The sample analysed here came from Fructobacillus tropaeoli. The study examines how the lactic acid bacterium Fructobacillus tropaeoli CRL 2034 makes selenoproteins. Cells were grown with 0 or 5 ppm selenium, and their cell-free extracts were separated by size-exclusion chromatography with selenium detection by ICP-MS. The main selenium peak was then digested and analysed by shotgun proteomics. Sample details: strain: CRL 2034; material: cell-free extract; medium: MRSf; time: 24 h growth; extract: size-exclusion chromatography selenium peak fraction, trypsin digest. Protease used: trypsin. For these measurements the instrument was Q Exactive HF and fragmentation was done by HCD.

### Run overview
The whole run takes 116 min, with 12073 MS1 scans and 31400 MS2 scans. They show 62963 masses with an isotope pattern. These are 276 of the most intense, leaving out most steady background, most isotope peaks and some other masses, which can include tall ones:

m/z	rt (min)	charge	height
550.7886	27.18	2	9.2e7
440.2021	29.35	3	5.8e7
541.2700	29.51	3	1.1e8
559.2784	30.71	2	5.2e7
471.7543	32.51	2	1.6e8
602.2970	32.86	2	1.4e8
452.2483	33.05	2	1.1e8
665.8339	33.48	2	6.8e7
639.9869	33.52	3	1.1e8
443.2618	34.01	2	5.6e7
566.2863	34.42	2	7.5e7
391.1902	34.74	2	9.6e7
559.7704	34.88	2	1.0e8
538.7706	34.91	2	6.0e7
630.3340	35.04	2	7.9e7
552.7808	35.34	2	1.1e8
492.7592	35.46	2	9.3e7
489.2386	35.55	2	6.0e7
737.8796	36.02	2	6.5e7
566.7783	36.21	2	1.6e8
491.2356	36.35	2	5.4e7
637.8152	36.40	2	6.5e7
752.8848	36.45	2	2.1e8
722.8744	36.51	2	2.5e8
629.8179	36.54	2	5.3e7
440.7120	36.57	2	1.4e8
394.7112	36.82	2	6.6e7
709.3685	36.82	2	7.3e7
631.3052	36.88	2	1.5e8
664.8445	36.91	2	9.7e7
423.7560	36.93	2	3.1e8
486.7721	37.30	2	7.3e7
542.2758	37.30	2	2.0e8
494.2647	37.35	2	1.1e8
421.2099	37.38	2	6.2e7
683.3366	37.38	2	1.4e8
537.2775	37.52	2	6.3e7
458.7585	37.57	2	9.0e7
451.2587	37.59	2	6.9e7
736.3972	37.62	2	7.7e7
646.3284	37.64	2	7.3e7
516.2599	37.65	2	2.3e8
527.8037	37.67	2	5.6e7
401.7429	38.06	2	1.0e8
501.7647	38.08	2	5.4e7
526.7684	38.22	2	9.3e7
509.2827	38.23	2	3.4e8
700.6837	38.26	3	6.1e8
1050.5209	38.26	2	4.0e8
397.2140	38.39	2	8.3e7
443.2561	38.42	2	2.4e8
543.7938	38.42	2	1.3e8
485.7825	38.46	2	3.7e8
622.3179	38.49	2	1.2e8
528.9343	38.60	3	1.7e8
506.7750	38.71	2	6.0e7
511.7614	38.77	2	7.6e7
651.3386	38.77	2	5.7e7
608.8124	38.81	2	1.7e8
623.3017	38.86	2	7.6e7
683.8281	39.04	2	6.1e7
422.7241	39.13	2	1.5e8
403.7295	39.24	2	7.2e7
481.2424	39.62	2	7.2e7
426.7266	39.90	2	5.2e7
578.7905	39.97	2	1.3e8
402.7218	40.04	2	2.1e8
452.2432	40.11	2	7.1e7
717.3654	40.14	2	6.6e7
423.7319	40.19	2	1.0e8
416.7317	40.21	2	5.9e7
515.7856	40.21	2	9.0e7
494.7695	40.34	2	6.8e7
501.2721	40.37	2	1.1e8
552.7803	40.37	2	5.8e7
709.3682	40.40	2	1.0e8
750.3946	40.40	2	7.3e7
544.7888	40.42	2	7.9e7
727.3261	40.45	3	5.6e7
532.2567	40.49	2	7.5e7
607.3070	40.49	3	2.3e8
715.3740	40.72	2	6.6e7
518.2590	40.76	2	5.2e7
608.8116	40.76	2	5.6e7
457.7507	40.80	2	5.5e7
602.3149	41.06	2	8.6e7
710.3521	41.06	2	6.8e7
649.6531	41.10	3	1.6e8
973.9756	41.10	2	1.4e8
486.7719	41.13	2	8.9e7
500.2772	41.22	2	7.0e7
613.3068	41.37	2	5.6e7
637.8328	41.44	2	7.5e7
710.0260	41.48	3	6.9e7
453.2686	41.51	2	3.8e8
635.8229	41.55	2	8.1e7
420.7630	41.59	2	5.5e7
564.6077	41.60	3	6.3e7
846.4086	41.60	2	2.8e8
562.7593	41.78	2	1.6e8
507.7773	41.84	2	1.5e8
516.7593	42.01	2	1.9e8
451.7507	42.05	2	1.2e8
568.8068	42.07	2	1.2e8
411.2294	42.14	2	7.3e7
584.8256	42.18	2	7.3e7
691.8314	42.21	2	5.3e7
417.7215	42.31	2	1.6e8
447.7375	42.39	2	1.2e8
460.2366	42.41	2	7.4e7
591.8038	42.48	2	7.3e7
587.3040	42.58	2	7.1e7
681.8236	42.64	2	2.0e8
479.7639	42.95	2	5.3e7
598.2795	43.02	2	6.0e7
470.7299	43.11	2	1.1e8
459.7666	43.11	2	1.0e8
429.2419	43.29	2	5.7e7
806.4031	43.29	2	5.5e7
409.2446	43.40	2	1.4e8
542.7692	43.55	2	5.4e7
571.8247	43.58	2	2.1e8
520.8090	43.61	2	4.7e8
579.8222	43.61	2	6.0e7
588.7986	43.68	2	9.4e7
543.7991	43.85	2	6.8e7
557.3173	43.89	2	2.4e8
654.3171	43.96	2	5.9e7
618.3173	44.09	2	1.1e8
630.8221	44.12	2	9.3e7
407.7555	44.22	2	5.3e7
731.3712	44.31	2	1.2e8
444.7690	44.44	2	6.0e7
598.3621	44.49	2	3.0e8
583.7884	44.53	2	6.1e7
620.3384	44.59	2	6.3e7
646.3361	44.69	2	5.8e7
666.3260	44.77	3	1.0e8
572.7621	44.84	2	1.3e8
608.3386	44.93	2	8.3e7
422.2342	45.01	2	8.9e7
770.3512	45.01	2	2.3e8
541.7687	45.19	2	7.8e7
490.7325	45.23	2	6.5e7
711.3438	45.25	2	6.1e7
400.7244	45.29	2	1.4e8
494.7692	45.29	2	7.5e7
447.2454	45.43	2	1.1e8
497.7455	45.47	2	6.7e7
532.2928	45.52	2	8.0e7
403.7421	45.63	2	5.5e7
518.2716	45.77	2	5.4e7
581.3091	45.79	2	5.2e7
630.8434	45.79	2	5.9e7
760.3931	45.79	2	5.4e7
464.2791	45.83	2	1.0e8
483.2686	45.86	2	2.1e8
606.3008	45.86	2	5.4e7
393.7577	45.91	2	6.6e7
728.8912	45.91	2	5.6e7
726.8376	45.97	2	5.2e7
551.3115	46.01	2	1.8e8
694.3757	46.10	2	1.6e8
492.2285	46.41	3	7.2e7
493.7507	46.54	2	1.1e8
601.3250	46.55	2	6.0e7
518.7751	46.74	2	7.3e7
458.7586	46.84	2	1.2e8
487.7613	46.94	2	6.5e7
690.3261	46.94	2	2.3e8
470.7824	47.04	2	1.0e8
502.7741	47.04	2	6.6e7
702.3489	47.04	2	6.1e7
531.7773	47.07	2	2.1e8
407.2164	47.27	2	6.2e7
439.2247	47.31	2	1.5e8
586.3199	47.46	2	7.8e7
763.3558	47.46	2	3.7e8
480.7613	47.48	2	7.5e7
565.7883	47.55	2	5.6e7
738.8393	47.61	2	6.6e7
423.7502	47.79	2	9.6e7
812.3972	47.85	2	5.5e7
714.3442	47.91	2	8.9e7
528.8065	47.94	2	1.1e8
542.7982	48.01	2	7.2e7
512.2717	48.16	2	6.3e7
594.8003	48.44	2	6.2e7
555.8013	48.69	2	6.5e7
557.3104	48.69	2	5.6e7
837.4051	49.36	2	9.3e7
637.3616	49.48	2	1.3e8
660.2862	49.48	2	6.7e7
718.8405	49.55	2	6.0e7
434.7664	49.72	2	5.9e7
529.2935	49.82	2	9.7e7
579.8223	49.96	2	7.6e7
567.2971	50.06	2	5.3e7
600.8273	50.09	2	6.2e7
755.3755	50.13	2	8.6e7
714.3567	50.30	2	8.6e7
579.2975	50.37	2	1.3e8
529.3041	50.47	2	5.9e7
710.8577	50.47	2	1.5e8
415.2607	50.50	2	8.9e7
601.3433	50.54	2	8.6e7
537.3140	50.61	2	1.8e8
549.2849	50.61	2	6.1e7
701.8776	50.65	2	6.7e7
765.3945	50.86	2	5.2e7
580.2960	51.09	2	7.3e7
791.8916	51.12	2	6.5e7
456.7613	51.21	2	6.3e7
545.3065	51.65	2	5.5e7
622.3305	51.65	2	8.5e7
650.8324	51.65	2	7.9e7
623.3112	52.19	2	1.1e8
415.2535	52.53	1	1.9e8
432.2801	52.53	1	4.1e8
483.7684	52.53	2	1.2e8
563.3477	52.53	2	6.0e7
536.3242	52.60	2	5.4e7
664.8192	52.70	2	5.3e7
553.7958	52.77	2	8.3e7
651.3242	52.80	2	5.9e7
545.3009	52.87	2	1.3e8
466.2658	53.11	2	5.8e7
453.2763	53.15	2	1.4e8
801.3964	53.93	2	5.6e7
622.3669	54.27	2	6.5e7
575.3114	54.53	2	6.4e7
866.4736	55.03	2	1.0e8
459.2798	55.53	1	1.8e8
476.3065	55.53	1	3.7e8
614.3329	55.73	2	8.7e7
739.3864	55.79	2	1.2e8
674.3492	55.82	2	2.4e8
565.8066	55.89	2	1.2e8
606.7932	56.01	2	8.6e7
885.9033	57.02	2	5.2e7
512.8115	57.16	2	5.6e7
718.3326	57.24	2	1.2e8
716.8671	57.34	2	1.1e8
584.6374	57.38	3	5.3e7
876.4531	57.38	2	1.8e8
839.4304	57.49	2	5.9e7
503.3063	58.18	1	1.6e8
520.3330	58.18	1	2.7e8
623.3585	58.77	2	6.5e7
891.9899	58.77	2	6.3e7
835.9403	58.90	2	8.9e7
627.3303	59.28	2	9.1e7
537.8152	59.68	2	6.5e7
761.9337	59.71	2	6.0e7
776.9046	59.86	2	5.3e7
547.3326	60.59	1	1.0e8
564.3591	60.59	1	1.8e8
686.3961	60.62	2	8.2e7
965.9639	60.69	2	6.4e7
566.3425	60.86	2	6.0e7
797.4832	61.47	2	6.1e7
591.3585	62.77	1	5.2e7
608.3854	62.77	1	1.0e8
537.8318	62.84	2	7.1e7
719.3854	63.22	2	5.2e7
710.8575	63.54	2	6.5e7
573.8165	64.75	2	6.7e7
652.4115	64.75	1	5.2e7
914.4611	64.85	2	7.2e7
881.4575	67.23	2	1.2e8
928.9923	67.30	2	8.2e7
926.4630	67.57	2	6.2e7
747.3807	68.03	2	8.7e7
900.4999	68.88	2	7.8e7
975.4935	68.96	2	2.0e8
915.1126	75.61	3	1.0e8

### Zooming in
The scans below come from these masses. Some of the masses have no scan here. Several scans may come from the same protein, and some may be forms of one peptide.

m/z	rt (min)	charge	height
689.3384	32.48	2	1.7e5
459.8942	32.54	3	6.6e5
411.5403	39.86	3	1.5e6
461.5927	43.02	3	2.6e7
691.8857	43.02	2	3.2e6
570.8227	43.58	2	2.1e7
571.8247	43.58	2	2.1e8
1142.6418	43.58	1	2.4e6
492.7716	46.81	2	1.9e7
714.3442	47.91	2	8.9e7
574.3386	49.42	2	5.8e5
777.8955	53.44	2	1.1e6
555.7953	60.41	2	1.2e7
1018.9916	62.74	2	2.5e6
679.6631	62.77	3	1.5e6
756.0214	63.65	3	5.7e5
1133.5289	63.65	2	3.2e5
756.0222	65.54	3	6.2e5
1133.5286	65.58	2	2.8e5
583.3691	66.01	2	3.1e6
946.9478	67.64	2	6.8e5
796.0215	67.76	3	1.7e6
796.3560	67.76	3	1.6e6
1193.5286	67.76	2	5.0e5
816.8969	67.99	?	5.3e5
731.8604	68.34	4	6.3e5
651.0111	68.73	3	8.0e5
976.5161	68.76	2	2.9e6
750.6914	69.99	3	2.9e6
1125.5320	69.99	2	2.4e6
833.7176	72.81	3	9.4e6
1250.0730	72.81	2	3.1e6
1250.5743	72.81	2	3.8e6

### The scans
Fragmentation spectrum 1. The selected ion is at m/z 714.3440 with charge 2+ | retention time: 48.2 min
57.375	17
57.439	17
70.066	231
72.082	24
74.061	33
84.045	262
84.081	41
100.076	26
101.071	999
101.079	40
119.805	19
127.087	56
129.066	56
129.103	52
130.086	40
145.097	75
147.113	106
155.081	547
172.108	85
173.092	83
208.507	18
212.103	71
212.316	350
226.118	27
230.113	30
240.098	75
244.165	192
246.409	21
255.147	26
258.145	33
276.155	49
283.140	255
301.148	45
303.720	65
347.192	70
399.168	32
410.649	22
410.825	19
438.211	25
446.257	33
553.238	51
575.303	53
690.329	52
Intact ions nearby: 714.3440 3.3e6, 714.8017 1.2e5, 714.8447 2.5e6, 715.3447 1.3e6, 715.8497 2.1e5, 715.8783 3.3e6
Fragment ions:
147.113: y1 +K
276.155: y2 +E
347.192: y3 +A
446.257: y4 +V
575.303: y5 +E
690.329: y6 +D
173.092: b2 +AT
301.148: b3 +Q
129.103: y1-H2O
130.086: y1-NH3
258.145: y2-H2O
155.081: b2-H2O
283.140: b3-H2O
145.097: a2
399.168: int(PWD)
438.211: int(PGPW)
553.238: int(PGPWD)
70.066: Imm-P
72.082: Imm-V
74.061: Imm-T
84.045: Imm-E-H2O
84.081: Imm-K-NH3
101.071: Imm-Q
Peptide candidates:
* ATQPGPWDEVAEK, probability 0.99
Source protein: Ribosomal protein S1 (RpsA) (R53137_KAKDMLNK_00085, A0ABN9YIH6)

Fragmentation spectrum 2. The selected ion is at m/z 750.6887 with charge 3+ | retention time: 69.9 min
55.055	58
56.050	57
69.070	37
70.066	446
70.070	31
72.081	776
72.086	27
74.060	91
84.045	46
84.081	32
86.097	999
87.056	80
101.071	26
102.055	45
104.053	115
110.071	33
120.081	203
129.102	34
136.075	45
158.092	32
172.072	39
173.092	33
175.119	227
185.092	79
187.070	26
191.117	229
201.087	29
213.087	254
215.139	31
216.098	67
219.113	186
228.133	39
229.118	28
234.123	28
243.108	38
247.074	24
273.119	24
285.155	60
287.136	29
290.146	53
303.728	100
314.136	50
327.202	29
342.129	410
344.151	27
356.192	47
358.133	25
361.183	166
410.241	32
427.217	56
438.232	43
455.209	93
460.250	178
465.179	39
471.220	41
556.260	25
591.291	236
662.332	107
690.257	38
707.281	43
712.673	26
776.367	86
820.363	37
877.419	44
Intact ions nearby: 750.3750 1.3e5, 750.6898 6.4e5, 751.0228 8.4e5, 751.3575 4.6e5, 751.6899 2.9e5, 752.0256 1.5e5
Fragment ions:
175.119: y1 +R
290.146: y2 +D
361.183: y3 +A
460.250: y4 +V
591.291: y5 +M
662.332: y6 +A
776.367: y7 +N
877.419: y8 +T
219.113: b2 +AF
465.179: b4 +MD
707.281: b7 +AGN
820.363: b8 +L
158.092: y1-NH3
273.119: y2-NH3
690.257: b7-NH3
191.117: a2
172.072: int(GN)
185.092: int(PD-CO)
187.070: int(DA)
213.087: int(PD)
215.139: int(IT)
216.098: int(TN)
228.133: int(NL)
243.108: int(AGN)
247.074: int(MD)
285.155: int(GNL)
287.136: int(TNA)
327.202: int(NLV)
342.129: int(PDE)
356.192: int(AGNL)
358.133: int(DAGN)
556.260: int(PDEIT)
70.066: Imm-P
72.081: Imm-V
74.060: Imm-T
84.045: Imm-E-H2O
86.097: Imm-L/I
87.056: Imm-N
102.055: Imm-E
104.053: Imm-M
120.081: Imm-F
Peptide candidates:
* AFMDAGNLVPDEITNAMVADR, probability 0.99
Source protein: Adenylate kinase (adk, A0A3F3H3X8)

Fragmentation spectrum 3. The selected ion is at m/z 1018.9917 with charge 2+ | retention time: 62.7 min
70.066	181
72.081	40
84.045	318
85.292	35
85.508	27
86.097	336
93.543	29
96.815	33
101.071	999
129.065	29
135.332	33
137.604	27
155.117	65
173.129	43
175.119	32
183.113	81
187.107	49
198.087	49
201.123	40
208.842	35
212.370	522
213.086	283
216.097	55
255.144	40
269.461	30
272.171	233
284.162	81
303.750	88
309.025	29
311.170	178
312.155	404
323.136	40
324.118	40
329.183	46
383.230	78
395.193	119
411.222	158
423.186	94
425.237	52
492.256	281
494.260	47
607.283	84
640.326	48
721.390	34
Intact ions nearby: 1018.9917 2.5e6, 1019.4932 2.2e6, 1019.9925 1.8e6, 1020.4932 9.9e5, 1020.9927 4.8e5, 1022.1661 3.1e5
Fragment ions:
175.119: y1 +R
272.171: y2 +P
492.256: y4 +GY
607.283: y5 +D
201.123: b2 +LS
329.183: b3 +Q
640.326: b6 +PDV
255.144: y2-NH3
183.113: b2-H2O
311.170: b3-H2O
312.155: b3-NH3
721.390: b7-H2O
173.129: a2
411.222: int(PDVV)
70.066: Imm-P
72.081: Imm-V
84.045: Imm-E-H2O
86.097: Imm-L/I
101.071: Imm-Q
Peptide candidates:
* LSQPDVVENGFMLDGYPR, probability 0.90
Source protein: Adenylate kinase (adk, A0A3F3H3X8)

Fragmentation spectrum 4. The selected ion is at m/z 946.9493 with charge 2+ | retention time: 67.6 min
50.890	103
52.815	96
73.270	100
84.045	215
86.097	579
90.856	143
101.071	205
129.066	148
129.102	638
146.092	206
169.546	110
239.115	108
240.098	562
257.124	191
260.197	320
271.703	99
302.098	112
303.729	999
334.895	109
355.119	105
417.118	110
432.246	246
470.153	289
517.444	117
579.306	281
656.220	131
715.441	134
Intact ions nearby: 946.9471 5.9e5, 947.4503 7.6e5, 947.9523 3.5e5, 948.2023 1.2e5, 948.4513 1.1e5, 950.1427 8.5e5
Fragment ions:
260.197: y2 +KL
432.246: y4 +GD
579.306: y5 +F
257.124: b2 +QQ
239.115: b2-H2O
240.098: b2-NH3
355.119: b3-NH3
470.153: b4-NH3
656.220: b6-NH3
101.071: a1
129.066: int(GA)
302.098: int(DEG)
84.045: Imm-E-H2O
86.097: Imm-L/I
Peptide candidates:
* QQDDEGAATLGDIFGDKL, probability 0.60
Source protein: Ribosomal protein S1 (RpsA) (R53137_KAKDMLNK_00085, A0ABN9YIH6), if the peptide is right

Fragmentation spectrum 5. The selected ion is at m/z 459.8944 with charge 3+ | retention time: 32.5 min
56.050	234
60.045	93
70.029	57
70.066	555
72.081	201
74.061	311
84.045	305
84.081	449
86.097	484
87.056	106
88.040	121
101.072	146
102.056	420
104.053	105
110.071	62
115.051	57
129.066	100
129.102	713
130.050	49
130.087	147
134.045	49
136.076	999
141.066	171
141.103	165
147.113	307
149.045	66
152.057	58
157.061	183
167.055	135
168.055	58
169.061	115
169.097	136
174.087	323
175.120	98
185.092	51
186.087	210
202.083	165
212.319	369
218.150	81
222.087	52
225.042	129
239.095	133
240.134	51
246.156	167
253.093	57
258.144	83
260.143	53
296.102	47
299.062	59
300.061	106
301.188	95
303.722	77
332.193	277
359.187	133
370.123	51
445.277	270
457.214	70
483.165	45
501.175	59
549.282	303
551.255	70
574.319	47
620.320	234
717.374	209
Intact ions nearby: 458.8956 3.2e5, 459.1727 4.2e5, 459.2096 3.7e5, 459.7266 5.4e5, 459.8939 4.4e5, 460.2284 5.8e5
Fragment ions:
147.113: y1 +K
74.061: y1^2
332.193: y3 +GQ
445.277: y4 +L
574.319: y5 +E
186.087: b2 +AN
129.102: y1-H2O
130.087: y1-NH3
258.144: y2-NH3
169.061: b2-NH3
84.045: Imm-E-H2O
84.081: Imm-K-NH3
86.097: Imm-L/I
87.056: Imm-N
101.072: Imm-Q
102.056: Imm-E
104.053: Imm-M
Peptide candidates:
* ANMKEETELGQK, probability 0.85
Source protein: Adenylate kinase (adk, A0A3F3H3X8)

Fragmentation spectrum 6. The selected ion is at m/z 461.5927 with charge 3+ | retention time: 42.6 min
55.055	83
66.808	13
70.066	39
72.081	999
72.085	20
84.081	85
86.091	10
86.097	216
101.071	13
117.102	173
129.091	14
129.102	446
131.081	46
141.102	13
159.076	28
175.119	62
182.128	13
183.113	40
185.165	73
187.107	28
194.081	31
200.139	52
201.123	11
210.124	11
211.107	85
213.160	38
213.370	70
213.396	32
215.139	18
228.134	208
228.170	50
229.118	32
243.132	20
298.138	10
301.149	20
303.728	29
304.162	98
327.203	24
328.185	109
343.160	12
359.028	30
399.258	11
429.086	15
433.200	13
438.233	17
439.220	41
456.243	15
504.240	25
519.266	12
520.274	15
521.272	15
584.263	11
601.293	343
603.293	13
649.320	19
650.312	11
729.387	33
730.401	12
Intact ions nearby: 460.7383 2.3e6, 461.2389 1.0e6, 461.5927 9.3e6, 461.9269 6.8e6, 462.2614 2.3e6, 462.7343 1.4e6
Fragment ions:
175.119: y1 +R
304.162: y2 +E
433.200: y3 +E
504.240: y4 +A
601.293: y5 +P
301.149: y5^2
729.387: y6 +K
228.134: b2 +VQ
327.203: b3 +V
584.263: y5-NH3
520.274: y9-NH3^2
210.124: b2-H2O
211.107: b2-NH3
200.139: a2
185.165: int(VL-CO)
201.123: int(LD-CO)
213.160: int(VL)
228.170: int(VK)
229.118: int(LD)
298.138: int(PAE)
328.185: int(VLD)
456.243: int(QVLD)
70.066: Imm-P
72.081: Imm-V
84.081: Imm-K-NH3
86.097: Imm-L/I
101.071: Imm-Q
Peptide candidates:
* VQVLDVKPAEER, probability 0.99
Source protein: Ribosomal protein S1 (RpsA) (R53137_KAKDMLNK_00085, A0ABN9YIH6)

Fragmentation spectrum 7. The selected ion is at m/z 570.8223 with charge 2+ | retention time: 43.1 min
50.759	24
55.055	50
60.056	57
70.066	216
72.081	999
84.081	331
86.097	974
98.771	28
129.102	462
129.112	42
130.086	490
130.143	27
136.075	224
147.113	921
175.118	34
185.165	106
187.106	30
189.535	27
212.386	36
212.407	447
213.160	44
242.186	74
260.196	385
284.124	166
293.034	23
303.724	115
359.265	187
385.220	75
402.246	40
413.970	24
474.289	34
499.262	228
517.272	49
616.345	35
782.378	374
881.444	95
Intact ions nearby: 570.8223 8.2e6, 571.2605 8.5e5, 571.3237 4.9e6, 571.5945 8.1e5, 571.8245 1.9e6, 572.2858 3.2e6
Fragment ions:
147.113: y1 +K
260.196: y2 +L
359.265: y3 +V
474.289: y4 +D
385.220: b3 +RVE
499.262: b4 +N
782.378: b7 +PAD
881.444: b8 +V
129.102: y1-H2O
130.086: y1-NH3
242.186: y2-H2O
129.112: a1
185.165: int(VL-CO)
213.160: int(VL)
284.124: int(PAD)
70.066: Imm-P
72.081: Imm-V
84.081: Imm-K-NH3
86.097: Imm-L/I
Peptide candidates:
* RVENPADVLK, probability 0.99
Source protein: Ribosomal protein S1 (RpsA) (R53137_KAKDMLNK_00085, A0ABN9YIH6)

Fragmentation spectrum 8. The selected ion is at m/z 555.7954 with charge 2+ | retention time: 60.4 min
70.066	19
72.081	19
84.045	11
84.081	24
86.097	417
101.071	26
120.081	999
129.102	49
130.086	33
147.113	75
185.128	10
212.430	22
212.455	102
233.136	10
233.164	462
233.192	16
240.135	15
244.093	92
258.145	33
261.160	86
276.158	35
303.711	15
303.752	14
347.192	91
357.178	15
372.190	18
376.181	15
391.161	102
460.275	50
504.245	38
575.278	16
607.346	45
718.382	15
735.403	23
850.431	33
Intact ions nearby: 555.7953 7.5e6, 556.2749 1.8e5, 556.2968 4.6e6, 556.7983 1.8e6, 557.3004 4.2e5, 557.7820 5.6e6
Fragment ions:
147.113: y1 +K
276.158: y2 +E
347.192: y3 +A
460.275: y4 +L
607.346: y5 +F
735.403: y6 +Q
850.431: y7 +D
261.160: b2 +FL
504.245: b4 +DQ
129.102: y1-H2O
130.086: y1-NH3
258.145: y2-H2O
718.382: y6-NH3
233.164: a2
185.128: int(LA)
244.093: int(DQ)
357.178: int(LDQ)
391.161: int(DQF)
84.045: Imm-E-H2O
84.081: Imm-K-NH3
86.097: Imm-L/I
101.071: Imm-Q
120.081: Imm-F
Peptide candidates:
* FLDQFLAEK, probability 0.99
Source protein: Adenylate kinase (adk, A0A3F3H3X8)

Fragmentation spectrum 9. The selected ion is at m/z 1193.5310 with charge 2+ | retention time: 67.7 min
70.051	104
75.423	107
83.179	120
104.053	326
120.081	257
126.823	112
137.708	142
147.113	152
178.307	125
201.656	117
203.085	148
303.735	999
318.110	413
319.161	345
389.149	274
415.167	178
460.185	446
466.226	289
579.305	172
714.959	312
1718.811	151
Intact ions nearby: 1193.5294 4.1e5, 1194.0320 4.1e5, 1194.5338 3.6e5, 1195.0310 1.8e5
Fragment ions:
147.113: y1 +K
319.161: y3 +GD
466.226: y4 +F
579.305: y5 +I
318.110: b3 +ADM
389.149: b4 +A
460.185: b5 +A
203.085: int(MA)
104.053: Imm-M
120.081: Imm-F
Peptide candidates:
* ADMAAFQQDDEGAATLGDIFGDK, probability 0.90
Source protein: Ribosomal protein S1 (RpsA) (R53137_KAKDMLNK_00085, A0ABN9YIH6)

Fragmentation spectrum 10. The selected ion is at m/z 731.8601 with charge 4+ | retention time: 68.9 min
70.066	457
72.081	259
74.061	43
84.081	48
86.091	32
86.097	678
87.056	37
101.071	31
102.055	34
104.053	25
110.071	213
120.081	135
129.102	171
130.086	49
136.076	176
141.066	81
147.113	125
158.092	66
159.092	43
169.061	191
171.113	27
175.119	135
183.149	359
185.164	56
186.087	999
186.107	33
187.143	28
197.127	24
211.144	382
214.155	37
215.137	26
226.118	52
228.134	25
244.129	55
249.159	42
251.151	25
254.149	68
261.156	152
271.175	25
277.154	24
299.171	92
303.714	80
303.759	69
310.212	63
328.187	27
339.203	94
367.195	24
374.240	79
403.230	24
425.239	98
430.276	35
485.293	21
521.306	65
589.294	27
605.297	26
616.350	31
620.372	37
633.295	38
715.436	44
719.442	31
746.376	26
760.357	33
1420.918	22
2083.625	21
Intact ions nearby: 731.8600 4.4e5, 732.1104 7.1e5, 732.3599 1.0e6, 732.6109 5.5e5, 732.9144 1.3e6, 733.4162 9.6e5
Fragment ions:
175.119: y1 +R
403.230: y3 +LD
589.294: y5 +GE
760.357: y7 +GN
186.087: b2 +AN
299.171: b3 +L
169.061: b2-NH3
158.092: a2
271.175: a3
183.149: int(LP-CO)
187.143: int(TI-CO)
197.127: int(TI-H2O)
211.144: int(LP)
215.137: int(TI)
228.134: int(NL)
251.151: int(LH)
310.212: int(PLV)
328.187: int(LVD)
425.239: int(PLVD)
70.066: Imm-P
72.081: Imm-V
74.061: Imm-T
86.097: Imm-L/I
87.056: Imm-N
102.055: Imm-E
110.071: Imm-H
136.076: Imm-Y
Peptide candidates:
* ANLPLVDYYENHGVLHTIDGNGELDR, probability 0.60
Source protein: Adenylate kinase (adk, A0A3F3H3X8), if the peptide is right

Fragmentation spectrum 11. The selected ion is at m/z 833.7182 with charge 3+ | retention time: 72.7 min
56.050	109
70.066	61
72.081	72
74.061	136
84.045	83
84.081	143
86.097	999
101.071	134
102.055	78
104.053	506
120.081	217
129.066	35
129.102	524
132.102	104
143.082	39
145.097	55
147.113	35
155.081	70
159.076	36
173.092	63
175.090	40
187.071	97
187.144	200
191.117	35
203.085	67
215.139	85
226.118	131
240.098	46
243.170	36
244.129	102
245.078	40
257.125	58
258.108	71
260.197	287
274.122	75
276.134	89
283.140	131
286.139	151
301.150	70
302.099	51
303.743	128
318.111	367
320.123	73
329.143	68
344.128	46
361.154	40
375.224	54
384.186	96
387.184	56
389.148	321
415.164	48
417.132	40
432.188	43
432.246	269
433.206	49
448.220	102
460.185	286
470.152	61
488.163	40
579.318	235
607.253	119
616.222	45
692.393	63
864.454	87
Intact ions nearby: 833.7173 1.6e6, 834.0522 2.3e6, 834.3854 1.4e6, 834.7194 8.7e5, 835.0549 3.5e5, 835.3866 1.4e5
Relative to scan 9, this peptide measures about 113.09 Da heavier. The peaks in common include that scan's b3, b4 and b5. Moved by the same mass: that scan's y1 to 260.197 (y2 here), y3 to 432.246 (y4 here), y4 to 579.318 (y5 here), y5 to 692.393 (y6 here).
Fragment ions:
132.102: y1 +L
260.197: y2 +K
375.224: y3 +D
432.246: y4 +G
579.318: y5 +F
692.393: y6 +I
864.454: y8 +GD
187.071: b2 +AD
318.111: b3 +M
389.148: b4 +A
460.185: b5 +A
607.253: b6 +F
243.170: y2-NH3
159.076: a2
361.154: a4
432.188: a5
129.066: int(GA)
143.082: int(AA)
145.097: int(AT-CO)
155.081: int(AT-H2O)
173.092: int(AT)
175.090: int(MA-CO)
187.144: int(TL-CO)
203.085: int(MA)
215.139: int(TL)
240.098: int(EGA-H2O)
244.129: int(DK)
245.078: int(DE)
257.125: int(QQ)
258.108: int(EGA)
274.122: int(MAA)
276.134: int(FQ)
286.139: int(LGD)
301.150: int(GDK)
302.099: int(DEG)
320.123: int(FGD)
329.143: int(EGAA)
387.184: int(TLGD)
433.206: int(GDIF)
448.220: int(FGDK)
488.163: int(QDDE)
74.061: Imm-T
84.045: Imm-E-H2O
84.081: Imm-K-NH3
86.097: Imm-L/I
101.071: Imm-Q
102.055: Imm-E
104.053: Imm-M
120.081: Imm-F
Peptide candidates:
* ADMAAFQQDDEGAATLGDIFGDKL, probability 0.99
Source protein: Ribosomal protein S1 (RpsA) (R53137_KAKDMLNK_00085, A0ABN9YIH6)

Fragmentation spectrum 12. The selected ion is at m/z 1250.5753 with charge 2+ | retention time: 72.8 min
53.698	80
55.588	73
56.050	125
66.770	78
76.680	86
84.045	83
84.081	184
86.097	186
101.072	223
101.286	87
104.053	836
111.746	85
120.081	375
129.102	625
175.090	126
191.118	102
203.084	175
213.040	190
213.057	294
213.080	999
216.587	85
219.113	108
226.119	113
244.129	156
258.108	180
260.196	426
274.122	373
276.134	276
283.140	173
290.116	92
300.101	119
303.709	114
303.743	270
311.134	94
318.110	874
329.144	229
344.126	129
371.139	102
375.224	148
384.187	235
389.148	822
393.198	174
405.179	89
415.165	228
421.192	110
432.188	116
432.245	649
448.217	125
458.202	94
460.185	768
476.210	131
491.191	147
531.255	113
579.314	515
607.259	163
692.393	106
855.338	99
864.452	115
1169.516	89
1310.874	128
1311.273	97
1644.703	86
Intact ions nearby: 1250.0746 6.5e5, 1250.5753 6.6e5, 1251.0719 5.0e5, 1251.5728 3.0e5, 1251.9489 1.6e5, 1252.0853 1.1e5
Fragment ions:
260.196: y2 +KL
375.224: y3 +D
432.245: y4 +G
579.314: y5 +F
692.393: y6 +I
864.452: y8 +GD
318.110: b3 +ADM
389.148: b4 +A
460.185: b5 +A
607.259: b6 +F
300.101: b3-H2O
371.139: b4-H2O
290.116: a3
432.188: a5
175.090: int(MA-CO)
191.118: int(AF-CO)
203.084: int(MA)
219.113: int(AF)
244.129: int(DK)
258.108: int(EGA)
274.122: int(MAA)
276.134: int(FQ)
329.144: int(EGAA)
421.192: int(MAAF)
448.217: int(FGDK)
84.045: Imm-E-H2O
84.081: Imm-K-NH3
86.097: Imm-L/I
101.072: Imm-Q
104.053: Imm-M
120.081: Imm-F
Peptide candidates:
* ADMAAFQQDDEGAATLGDIFGDKL at M+1, probability 0.90
Source protein: Ribosomal protein S1 (RpsA) (R53137_KAKDMLNK_00085, A0ABN9YIH6)

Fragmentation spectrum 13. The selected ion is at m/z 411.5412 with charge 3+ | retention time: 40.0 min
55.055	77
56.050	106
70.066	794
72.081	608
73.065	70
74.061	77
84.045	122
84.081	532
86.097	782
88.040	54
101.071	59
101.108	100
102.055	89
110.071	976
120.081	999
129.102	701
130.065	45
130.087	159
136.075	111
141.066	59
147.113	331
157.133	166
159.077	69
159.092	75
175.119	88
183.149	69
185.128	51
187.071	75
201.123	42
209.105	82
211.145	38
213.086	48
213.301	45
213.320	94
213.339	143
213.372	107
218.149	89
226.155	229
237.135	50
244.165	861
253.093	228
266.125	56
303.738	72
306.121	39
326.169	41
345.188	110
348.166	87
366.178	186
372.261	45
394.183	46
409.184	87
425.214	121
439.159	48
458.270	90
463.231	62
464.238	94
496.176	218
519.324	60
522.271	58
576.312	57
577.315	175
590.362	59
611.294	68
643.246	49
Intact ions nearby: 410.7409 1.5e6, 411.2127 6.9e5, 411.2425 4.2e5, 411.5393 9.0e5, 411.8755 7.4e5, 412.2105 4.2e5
Fragment ions:
147.113: y1 +K
74.061: y1^2
244.165: y2 +P
372.261: y3 +K
519.324: y4 +F
590.362: y5 +A
209.105: b2 +HA
439.159: b4 +DD
496.176: b5 +G
643.246: b6 +F
129.102: y1-H2O
130.087: y1-NH3
226.155: y2-H2O
306.121: b3-H2O
159.077: int(AD-CO)
187.071: int(AD)
70.066: Imm-P
84.081: Imm-K-NH3
88.040: Imm-D
101.108: Imm-K
110.071: Imm-H
120.081: Imm-F
Peptide candidates:
* HADDGFAFKPK, probability 0.99
Source protein: Phospho-N-acetylmuramoyl-pentapeptide-transferase (mraY, A0ABN9YM50)

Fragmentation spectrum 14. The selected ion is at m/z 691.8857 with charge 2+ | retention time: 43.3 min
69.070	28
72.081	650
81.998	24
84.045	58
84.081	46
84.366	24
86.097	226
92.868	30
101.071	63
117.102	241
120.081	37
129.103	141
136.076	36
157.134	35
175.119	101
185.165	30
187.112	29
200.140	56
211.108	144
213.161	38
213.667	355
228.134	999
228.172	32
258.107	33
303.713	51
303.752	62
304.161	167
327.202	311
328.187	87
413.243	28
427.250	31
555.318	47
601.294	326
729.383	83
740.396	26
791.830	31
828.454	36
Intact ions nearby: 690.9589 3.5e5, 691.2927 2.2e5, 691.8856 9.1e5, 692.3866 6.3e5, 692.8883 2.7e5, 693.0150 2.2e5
The same neutral mass as scan 6, in a different charge state. Recurring here: that scan's b2, b3, y1, y2, y5 and y6.
Fragment ions:
175.119: y1 +R
304.161: y2 +E
601.294: y5 +PAE
729.383: y6 +K
828.454: y7 +V
228.134: b2 +VQ
327.202: b3 +V
555.318: b5 +LD
211.108: b2-NH3
200.140: a2
185.165: int(VL-CO)
213.161: int(VL)
228.172: int(VK)
328.187: int(VLD)
72.081: Imm-V
84.045: Imm-E-H2O
84.081: Imm-K-NH3
86.097: Imm-L/I
101.071: Imm-Q
Peptide candidates:
* VQVLDVKPAEER, probability 0.99
Source protein: Ribosomal protein S1 (RpsA) (R53137_KAKDMLNK_00085, A0ABN9YIH6)

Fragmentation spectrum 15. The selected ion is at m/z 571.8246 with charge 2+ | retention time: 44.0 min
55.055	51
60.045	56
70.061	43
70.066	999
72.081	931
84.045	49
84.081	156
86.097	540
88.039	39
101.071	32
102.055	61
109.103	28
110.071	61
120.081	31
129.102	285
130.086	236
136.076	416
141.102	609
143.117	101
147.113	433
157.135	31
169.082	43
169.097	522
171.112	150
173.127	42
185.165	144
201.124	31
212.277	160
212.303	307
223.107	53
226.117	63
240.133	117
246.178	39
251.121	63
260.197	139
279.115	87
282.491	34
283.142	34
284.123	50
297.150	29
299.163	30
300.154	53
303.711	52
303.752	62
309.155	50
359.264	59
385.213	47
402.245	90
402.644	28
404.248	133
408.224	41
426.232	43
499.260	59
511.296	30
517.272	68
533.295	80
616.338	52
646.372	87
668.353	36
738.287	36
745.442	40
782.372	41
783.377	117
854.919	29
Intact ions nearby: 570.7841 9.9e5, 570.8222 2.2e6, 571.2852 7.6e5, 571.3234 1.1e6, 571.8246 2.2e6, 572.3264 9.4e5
Fragment ions:
147.113: y1 +K
246.178: y2 +V
404.248: y4 +GT
533.295: y5 +E
646.372: y6 +L
745.442: y7 +V
169.097: b2 +AP
240.133: b3 +A
297.150: b4 +G
129.102: y1-H2O
130.086: y1-NH3
141.102: a2
173.127: int(TV-CO)
201.124: int(TV)
226.117: int(PAG)
300.154: int(LEG)
426.232: int(PAGTV)
70.066: Imm-P
72.081: Imm-V
84.045: Imm-E-H2O
84.081: Imm-K-NH3
86.097: Imm-L/I
102.055: Imm-E
Peptide candidates:
* APAGTVLEGTVK, probability 0.99
Source protein: Ribosomal protein S1 (RpsA) (R53137_KAKDMLNK_00085, A0ABN9YIH6)

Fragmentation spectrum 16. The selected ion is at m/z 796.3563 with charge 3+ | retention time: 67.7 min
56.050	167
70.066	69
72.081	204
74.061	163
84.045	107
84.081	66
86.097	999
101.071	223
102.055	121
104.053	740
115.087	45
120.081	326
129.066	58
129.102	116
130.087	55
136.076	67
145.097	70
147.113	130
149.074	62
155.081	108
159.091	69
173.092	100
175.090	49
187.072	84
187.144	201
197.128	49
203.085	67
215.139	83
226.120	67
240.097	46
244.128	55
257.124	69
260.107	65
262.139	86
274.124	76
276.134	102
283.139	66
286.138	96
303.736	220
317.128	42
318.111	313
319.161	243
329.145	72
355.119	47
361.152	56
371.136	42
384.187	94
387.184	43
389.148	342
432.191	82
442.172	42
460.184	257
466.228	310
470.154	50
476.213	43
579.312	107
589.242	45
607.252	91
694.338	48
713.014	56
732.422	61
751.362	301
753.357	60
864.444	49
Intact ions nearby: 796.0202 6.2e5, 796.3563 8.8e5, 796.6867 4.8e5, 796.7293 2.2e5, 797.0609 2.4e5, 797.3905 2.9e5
Fragment ions:
147.113: y1 +K
74.061: y1^2
262.139: y2 +D
319.161: y3 +G
466.228: y4 +F
579.312: y5 +I
694.338: y6 +D
751.362: y7 +G
864.444: y8 +L
187.072: b2 +AD
318.111: b3 +M
389.148: b4 +A
460.184: b5 +A
607.252: b6 +F
129.102: y1-H2O
130.087: y1-NH3
244.128: y2-H2O
371.136: b4-H2O
442.172: b5-H2O
589.242: b6-H2O
361.152: a4
432.191: a5
129.066: int(GA)
145.097: int(AT-CO)
155.081: int(AT-H2O)
173.092: int(AT)
175.090: int(MA-CO)
187.144: int(TL-CO)
197.128: int(TL-H2O)
203.085: int(MA)
215.139: int(TL)
257.124: int(QQ)
274.124: int(MAA)
276.134: int(FQ)
286.138: int(LGD)
329.145: int(EGAA)
387.184: int(TLGD)
84.045: Imm-E-H2O
84.081: Imm-K-NH3
86.097: Imm-L/I
101.071: Imm-Q
102.055: Imm-E
104.053: Imm-M
120.081: Imm-F
Peptide candidates:
* ADMAAFQQDDEGAATLGDIFGDK at M+1, probability 0.99
Source protein: Ribosomal protein S1 (RpsA) (R53137_KAKDMLNK_00085, A0ABN9YIH6)

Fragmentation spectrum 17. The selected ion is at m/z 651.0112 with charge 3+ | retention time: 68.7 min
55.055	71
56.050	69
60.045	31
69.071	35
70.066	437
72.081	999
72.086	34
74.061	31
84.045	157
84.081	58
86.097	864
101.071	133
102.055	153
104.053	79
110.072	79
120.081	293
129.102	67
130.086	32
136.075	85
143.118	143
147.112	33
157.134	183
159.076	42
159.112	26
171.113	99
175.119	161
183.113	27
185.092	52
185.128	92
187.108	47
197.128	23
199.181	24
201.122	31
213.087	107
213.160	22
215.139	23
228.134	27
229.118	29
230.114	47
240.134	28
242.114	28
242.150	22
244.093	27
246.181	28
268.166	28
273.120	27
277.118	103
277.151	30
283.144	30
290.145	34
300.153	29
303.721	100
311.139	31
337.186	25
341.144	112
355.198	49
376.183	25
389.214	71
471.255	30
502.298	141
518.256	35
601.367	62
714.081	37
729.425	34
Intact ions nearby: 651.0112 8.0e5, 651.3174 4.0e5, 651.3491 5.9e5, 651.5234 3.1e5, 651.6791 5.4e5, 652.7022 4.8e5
Fragment ions:
175.119: y1 +R
290.145: y2 +D
389.214: y3 +V
502.298: y4 +L
601.367: y5 +V
729.425: y6 +Q
471.255: y8^2 +PD
187.108: b2 +VS
273.120: y2-NH3
240.134: b3-H2O
159.112: a2
159.076: int(SA)
185.092: int(PD-CO)
197.128: int(VP)
201.122: int(EV-CO)
213.087: int(PD)
213.160: int(VL)
215.139: int(TL)
228.134: int(QV)
229.118: int(EV)
244.093: int(DQ)
277.118: int(FE)
283.144: int(YF-CO)
311.139: int(YF)
341.144: int(PDQ)
376.183: int(FEV)
60.045: Imm-S
70.066: Imm-P
72.081: Imm-V
74.061: Imm-T
84.045: Imm-E-H2O
86.097: Imm-L/I
101.071: Imm-Q
102.055: Imm-E
120.081: Imm-F
136.075: Imm-Y
Peptide candidates:
* VSATLYFEVPDQVLVDR, probability 0.99
Source protein: Adenylate kinase (adk, A0A3F3H3X8)

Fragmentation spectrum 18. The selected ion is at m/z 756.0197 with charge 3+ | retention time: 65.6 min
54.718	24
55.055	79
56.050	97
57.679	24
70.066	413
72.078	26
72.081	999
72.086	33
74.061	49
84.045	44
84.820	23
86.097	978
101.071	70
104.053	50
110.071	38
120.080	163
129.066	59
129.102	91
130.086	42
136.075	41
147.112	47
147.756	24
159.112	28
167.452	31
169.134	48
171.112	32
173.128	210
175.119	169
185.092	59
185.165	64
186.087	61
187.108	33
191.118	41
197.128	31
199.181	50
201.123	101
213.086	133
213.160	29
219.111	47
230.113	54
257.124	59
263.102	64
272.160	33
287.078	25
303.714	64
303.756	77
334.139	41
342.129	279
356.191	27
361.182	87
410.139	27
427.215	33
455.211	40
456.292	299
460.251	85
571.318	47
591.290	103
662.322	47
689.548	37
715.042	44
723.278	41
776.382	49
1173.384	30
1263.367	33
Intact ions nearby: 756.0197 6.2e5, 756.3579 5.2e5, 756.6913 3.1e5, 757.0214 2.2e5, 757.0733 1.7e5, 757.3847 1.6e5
Compared with scan 2, the neutral mass is about 15.99 Da heavier. The peaks in common include that scan's b2, y1, y3, y4, y5, y6 and y7. Shifted by that mass: scan 2's b7 to 723.278.
Fragment ions:
175.119: y1 +R
361.182: y3 +AD
460.251: y4 +V
591.290: y5 +M
662.322: y6 +A
776.382: y7 +N
219.111: b2 +AF
723.278: b7
191.118: a2
101.071: int(AG-CO)
129.066: int(AG)
169.134: int(VP-CO)
171.112: int(VA)
185.092: int(PD-CO)
185.165: int(LV-CO)
186.087: int(NA)
197.128: int(VP)
213.086: int(PD)
213.160: int(LV)
342.129: int(PDE)
356.191: int(AGNL)
410.139: int(FM[+15.9949]D)
455.211: int(PDEI)
70.066: Imm-P
72.081: Imm-V
74.061: Imm-T
84.045: Imm-E-H2O
86.097: Imm-L/I
104.053: Imm-M
120.080: Imm-F
Peptide candidates:
* AFM[+15.9949]DAGNLVPDEITNAMVADR, probability 0.90
Source protein: Adenylate kinase (adk, A0A3F3H3X8)

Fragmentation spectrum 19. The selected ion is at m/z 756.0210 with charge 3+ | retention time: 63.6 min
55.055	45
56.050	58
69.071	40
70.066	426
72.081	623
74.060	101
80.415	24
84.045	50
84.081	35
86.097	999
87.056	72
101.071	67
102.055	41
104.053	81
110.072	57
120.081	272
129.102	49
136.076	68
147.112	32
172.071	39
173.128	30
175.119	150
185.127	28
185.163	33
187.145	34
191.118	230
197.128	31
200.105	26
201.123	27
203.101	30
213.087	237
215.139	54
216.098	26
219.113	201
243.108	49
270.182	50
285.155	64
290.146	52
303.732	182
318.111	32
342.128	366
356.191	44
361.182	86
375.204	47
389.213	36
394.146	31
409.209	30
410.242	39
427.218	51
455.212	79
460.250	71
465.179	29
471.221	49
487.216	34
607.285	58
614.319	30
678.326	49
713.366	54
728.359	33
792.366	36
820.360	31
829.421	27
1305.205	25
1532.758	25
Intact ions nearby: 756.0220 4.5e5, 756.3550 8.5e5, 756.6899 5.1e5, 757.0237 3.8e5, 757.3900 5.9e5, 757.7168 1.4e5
The same precursor as scan 18, but 2 min earlier. A modification may sit on another residue here, which would move the fragments between the two sites. The peaks in common include scan 18's b2, y1, y3 and y4.
Fragment ions:
175.119: y1 +R
290.146: y2 +D
361.182: y3 +A
460.250: y4 +V
607.285: y5 +M[+15.9949]
678.326: y6 +A
792.366: y7 +N
219.113: b2 +AF
465.179: b4 +MD
820.360: b8
191.118: a2
172.071: int(GN)
187.145: int(IT-CO)
197.128: int(VP)
213.087: int(PD)
215.139: int(IT)
216.098: int(TN)
243.108: int(AGN)
285.155: int(GNL)
318.111: int(MDA)
342.128: int(PDE)
356.191: int(AGNL)
455.212: int(PDEI)
70.066: Imm-P
72.081: Imm-V
74.060: Imm-T
84.045: Imm-E-H2O
86.097: Imm-L/I
87.056: Imm-N
102.055: Imm-E
104.053: Imm-M
120.081: Imm-F
Peptide candidates:
* AFMDAGNLVPDEITNAM[+15.9949]VADR, probability 0.99
Source protein: Adenylate kinase (adk, A0A3F3H3X8)

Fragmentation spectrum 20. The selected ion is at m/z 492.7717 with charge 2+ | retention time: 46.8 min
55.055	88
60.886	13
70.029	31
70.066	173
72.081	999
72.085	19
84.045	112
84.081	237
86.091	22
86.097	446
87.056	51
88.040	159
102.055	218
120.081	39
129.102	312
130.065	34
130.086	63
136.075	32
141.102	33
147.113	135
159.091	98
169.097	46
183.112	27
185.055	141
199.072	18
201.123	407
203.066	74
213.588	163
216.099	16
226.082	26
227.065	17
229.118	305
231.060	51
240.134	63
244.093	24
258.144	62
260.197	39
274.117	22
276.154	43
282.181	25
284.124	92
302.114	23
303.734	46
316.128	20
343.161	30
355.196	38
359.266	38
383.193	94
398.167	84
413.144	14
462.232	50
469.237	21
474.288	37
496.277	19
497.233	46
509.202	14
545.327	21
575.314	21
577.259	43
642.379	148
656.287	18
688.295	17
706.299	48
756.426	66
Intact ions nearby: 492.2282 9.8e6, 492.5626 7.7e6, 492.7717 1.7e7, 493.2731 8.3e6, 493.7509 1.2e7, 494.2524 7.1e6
Relative to scan 7, the neutral mass is about 156.10 Da lighter. Shared peaks include scan 7's y1, y2, y3 and y4. Moved by the same mass: scan 7's b3 to 229.118 (b2 here), b4 to 343.161 (b3 here).
Fragment ions:
147.113: y1 +K
260.197: y2 +L
359.266: y3 +V
474.288: y4 +D
545.327: y5 +A
642.379: y6 +P
756.426: y7 +N
229.118: b2 +VE
343.161: b3 +N
129.102: y1-H2O
130.086: y1-NH3
201.123: a2
141.102: int(PA-CO)
169.097: int(PA)
216.099: int(EN-CO)
226.082: int(EN-H2O)
244.093: int(EN)
284.124: int(PAD)
383.193: int(PADV)
398.167: int(NPAD)
496.277: int(PADVL)
70.066: Imm-P
72.081: Imm-V
84.045: Imm-E-H2O
84.081: Imm-K-NH3
86.097: Imm-L/I
87.056: Imm-N
88.040: Imm-D
102.055: Imm-E
Peptide candidates:
* VENPADVLK, probability 0.99
Source protein: Ribosomal protein S1 (RpsA) (R53137_KAKDMLNK_00085, A0ABN9YIH6)
Looks chimeric with: DDEKPALEDWEK (3+, m/z 492.23): b2 231.060, y2 276.154, y3 462.232, y4 577.259, b6 656.287, y5 706.299

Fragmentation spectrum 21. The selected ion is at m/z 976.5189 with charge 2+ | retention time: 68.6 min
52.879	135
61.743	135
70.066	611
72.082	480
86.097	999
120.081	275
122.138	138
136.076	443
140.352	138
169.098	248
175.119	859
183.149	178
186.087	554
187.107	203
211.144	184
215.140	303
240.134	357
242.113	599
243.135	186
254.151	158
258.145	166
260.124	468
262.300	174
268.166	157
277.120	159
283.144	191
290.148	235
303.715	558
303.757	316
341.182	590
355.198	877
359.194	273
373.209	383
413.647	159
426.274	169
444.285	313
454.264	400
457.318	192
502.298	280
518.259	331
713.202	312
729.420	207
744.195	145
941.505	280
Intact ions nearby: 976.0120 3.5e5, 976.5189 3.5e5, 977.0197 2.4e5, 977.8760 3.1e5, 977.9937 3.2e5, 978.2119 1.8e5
Fragment ions:
175.119: y1 +R
290.148: y2 +D
502.298: y4 +LV
729.420: y6 +QV
941.505: y8 +PD
187.107: b2 +VS
258.145: b3 +A
359.194: b4 +T
169.098: b2-H2O
240.134: b3-H2O
341.182: b4-H2O
454.264: b5-H2O
215.140: int(TL)
242.113: int(SAT-H2O)
260.124: int(SAT)
277.120: int(FE)
373.209: int(SATL)
70.066: Imm-P
72.082: Imm-V
86.097: Imm-L/I
120.081: Imm-F
136.076: Imm-Y
Peptide candidates:
* VSATLYFEVPDQVLVDR at M+1, probability 0.99
Source protein: Adenylate kinase (adk, A0A3F3H3X8)

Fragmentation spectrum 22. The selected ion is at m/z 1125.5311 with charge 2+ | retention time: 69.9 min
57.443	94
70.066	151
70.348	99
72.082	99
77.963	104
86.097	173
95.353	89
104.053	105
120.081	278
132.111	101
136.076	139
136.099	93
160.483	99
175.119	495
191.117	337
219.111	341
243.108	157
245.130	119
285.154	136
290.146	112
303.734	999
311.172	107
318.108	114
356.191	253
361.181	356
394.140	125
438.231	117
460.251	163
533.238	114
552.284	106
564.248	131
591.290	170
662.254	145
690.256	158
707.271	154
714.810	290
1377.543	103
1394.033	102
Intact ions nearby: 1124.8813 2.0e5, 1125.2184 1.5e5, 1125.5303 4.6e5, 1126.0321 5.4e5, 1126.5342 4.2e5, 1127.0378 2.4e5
The same neutral mass as scan 2, in a different charge state and at about the same time. The peaks in common include scan 2's b2, b7, y1, y2, y3, y4 and y5.
Fragment ions:
175.119: y1 +R
290.146: y2 +D
361.181: y3 +A
460.251: y4 +V
591.290: y5 +M
219.111: b2 +AF
707.271: b7
690.256: b7-NH3
191.117: a2
243.108: int(AGN)
285.154: int(GNL)
318.108: int(MDA)
356.191: int(AGNL)
394.140: int(FMD)
70.066: Imm-P
72.082: Imm-V
86.097: Imm-L/I
104.053: Imm-M
120.081: Imm-F
Peptide candidates:
* AFMDAGNLVPDEITNAMVADR, probability 0.90
Source protein: Adenylate kinase (adk, A0A3F3H3X8)

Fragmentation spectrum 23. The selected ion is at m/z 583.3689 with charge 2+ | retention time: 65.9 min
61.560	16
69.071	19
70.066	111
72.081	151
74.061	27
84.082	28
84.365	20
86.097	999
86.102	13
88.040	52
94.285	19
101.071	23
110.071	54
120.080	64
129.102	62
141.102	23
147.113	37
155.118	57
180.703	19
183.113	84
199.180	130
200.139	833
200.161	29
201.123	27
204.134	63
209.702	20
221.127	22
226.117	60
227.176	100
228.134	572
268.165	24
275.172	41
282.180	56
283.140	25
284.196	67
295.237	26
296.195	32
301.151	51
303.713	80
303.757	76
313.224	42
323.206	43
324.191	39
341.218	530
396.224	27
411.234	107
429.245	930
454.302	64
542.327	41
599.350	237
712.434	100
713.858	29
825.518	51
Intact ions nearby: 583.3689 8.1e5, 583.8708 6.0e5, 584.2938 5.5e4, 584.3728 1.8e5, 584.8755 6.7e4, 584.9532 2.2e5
Fragment ions:
147.113: y1 +K
204.134: y2 +G
275.172: y3 +A
429.245: y5 +PG
542.327: y6 +L
599.350: y7 +G
712.434: y8 +L
825.518: y9 +L
228.134: b2 +NL
341.218: b3 +I
454.302: b4 +L
129.102: y1-H2O
323.206: b3-H2O
324.191: b3-NH3
200.139: a2
313.224: a3
199.180: int(LI-CO)
226.117: int(PGA)
227.176: int(LI)
268.165: int(GLP)
283.140: int(PGAG)
284.196: int(LLG)
70.066: Imm-P
84.082: Imm-K-NH3
86.097: Imm-L/I
Peptide candidates:
* NLILLGLPGAGK, probability 0.99
Source protein: Adenylate kinase (adk, A0A3F3H3X8)

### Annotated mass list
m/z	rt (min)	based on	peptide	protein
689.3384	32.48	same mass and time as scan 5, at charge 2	ANMKEETELGQK	adk
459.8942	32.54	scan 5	ANMKEETELGQK	adk
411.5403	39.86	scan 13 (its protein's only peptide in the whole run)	HADDGFAFKPK	mraY (rests on one peptide)
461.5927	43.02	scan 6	VQVLDVKPAEER	Ribosomal protein S1 (RpsA) (A0ABN9YIH6)
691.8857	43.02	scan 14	VQVLDVKPAEER	Ribosomal protein S1 (RpsA) (A0ABN9YIH6)
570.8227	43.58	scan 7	RVENPADVLK	Ribosomal protein S1 (RpsA) (A0ABN9YIH6)
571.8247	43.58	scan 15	APAGTVLEGTVK	Ribosomal protein S1 (RpsA) (A0ABN9YIH6)
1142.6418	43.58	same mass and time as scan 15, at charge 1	APAGTVLEGTVK	Ribosomal protein S1 (RpsA) (A0ABN9YIH6)
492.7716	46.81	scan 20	VENPADVLK	Ribosomal protein S1 (RpsA) (A0ABN9YIH6)
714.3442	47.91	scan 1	ATQPGPWDEVAEK	Ribosomal protein S1 (RpsA) (A0ABN9YIH6)
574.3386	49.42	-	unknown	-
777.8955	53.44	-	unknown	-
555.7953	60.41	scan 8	FLDQFLAEK	adk
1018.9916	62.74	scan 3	LSQPDVVENGFMLDGYPR	adk
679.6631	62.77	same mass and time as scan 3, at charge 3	LSQPDVVENGFMLDGYPR	adk
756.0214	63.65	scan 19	AFMDAGNLVPDEITNAM[+15.9949]VADR	adk
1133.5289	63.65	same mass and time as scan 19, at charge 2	AFMDAGNLVPDEITNAM[+15.9949]VADR	adk
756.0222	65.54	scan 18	AFM[+15.9949]DAGNLVPDEITNAMVADR	adk
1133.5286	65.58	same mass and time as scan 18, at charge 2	AFM[+15.9949]DAGNLVPDEITNAMVADR	adk
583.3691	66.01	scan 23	NLILLGLPGAGK	adk
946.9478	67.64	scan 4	QQDDEGAATLGDIFGDKL (uncertain)	Ribosomal protein S1 (RpsA) (A0ABN9YIH6), if the peptide is right
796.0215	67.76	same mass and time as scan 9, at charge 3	ADMAAFQQDDEGAATLGDIFGDK	Ribosomal protein S1 (RpsA) (A0ABN9YIH6)
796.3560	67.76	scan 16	ADMAAFQQDDEGAATLGDIFGDK at M+1	Ribosomal protein S1 (RpsA) (A0ABN9YIH6)
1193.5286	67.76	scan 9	ADMAAFQQDDEGAATLGDIFGDK	Ribosomal protein S1 (RpsA) (A0ABN9YIH6)
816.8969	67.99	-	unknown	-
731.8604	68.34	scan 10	ANLPLVDYYENHGVLHTIDGNGELDR (uncertain)	adk, if the peptide is right
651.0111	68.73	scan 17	VSATLYFEVPDQVLVDR	adk
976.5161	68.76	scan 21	VSATLYFEVPDQVLVDR at M+1	adk
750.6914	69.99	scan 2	AFMDAGNLVPDEITNAMVADR	adk
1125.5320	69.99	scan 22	AFMDAGNLVPDEITNAMVADR	adk
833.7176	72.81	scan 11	ADMAAFQQDDEGAATLGDIFGDKL	Ribosomal protein S1 (RpsA) (A0ABN9YIH6)
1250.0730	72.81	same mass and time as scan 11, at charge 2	ADMAAFQQDDEGAATLGDIFGDKL	Ribosomal protein S1 (RpsA) (A0ABN9YIH6)
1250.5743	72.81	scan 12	ADMAAFQQDDEGAATLGDIFGDKL at M+1	Ribosomal protein S1 (RpsA) (A0ABN9YIH6)

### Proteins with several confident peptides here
- Scans 1, 6, 7, 9, 11, 12, 14, 15, 16 and 20: 7 peptides of Ribosomal protein S1 (RpsA) (R53137_KAKDMLNK_00085, A0ABN9YIH6). These scans cover residues 266-290, 318-327, 334-345 and 373-396 of its 396 residues. Scan 4 may belong here too.
- Scans 2, 3, 5, 8, 17, 18, 19, 21, 22 and 23: 6 peptides of Adenylate kinase (adk, A0A3F3H3X8). These scans cover residues 4-15, 39-50, 53-91, 98-106 and 110-126 of its 188 residues. Scan 10 may belong here too.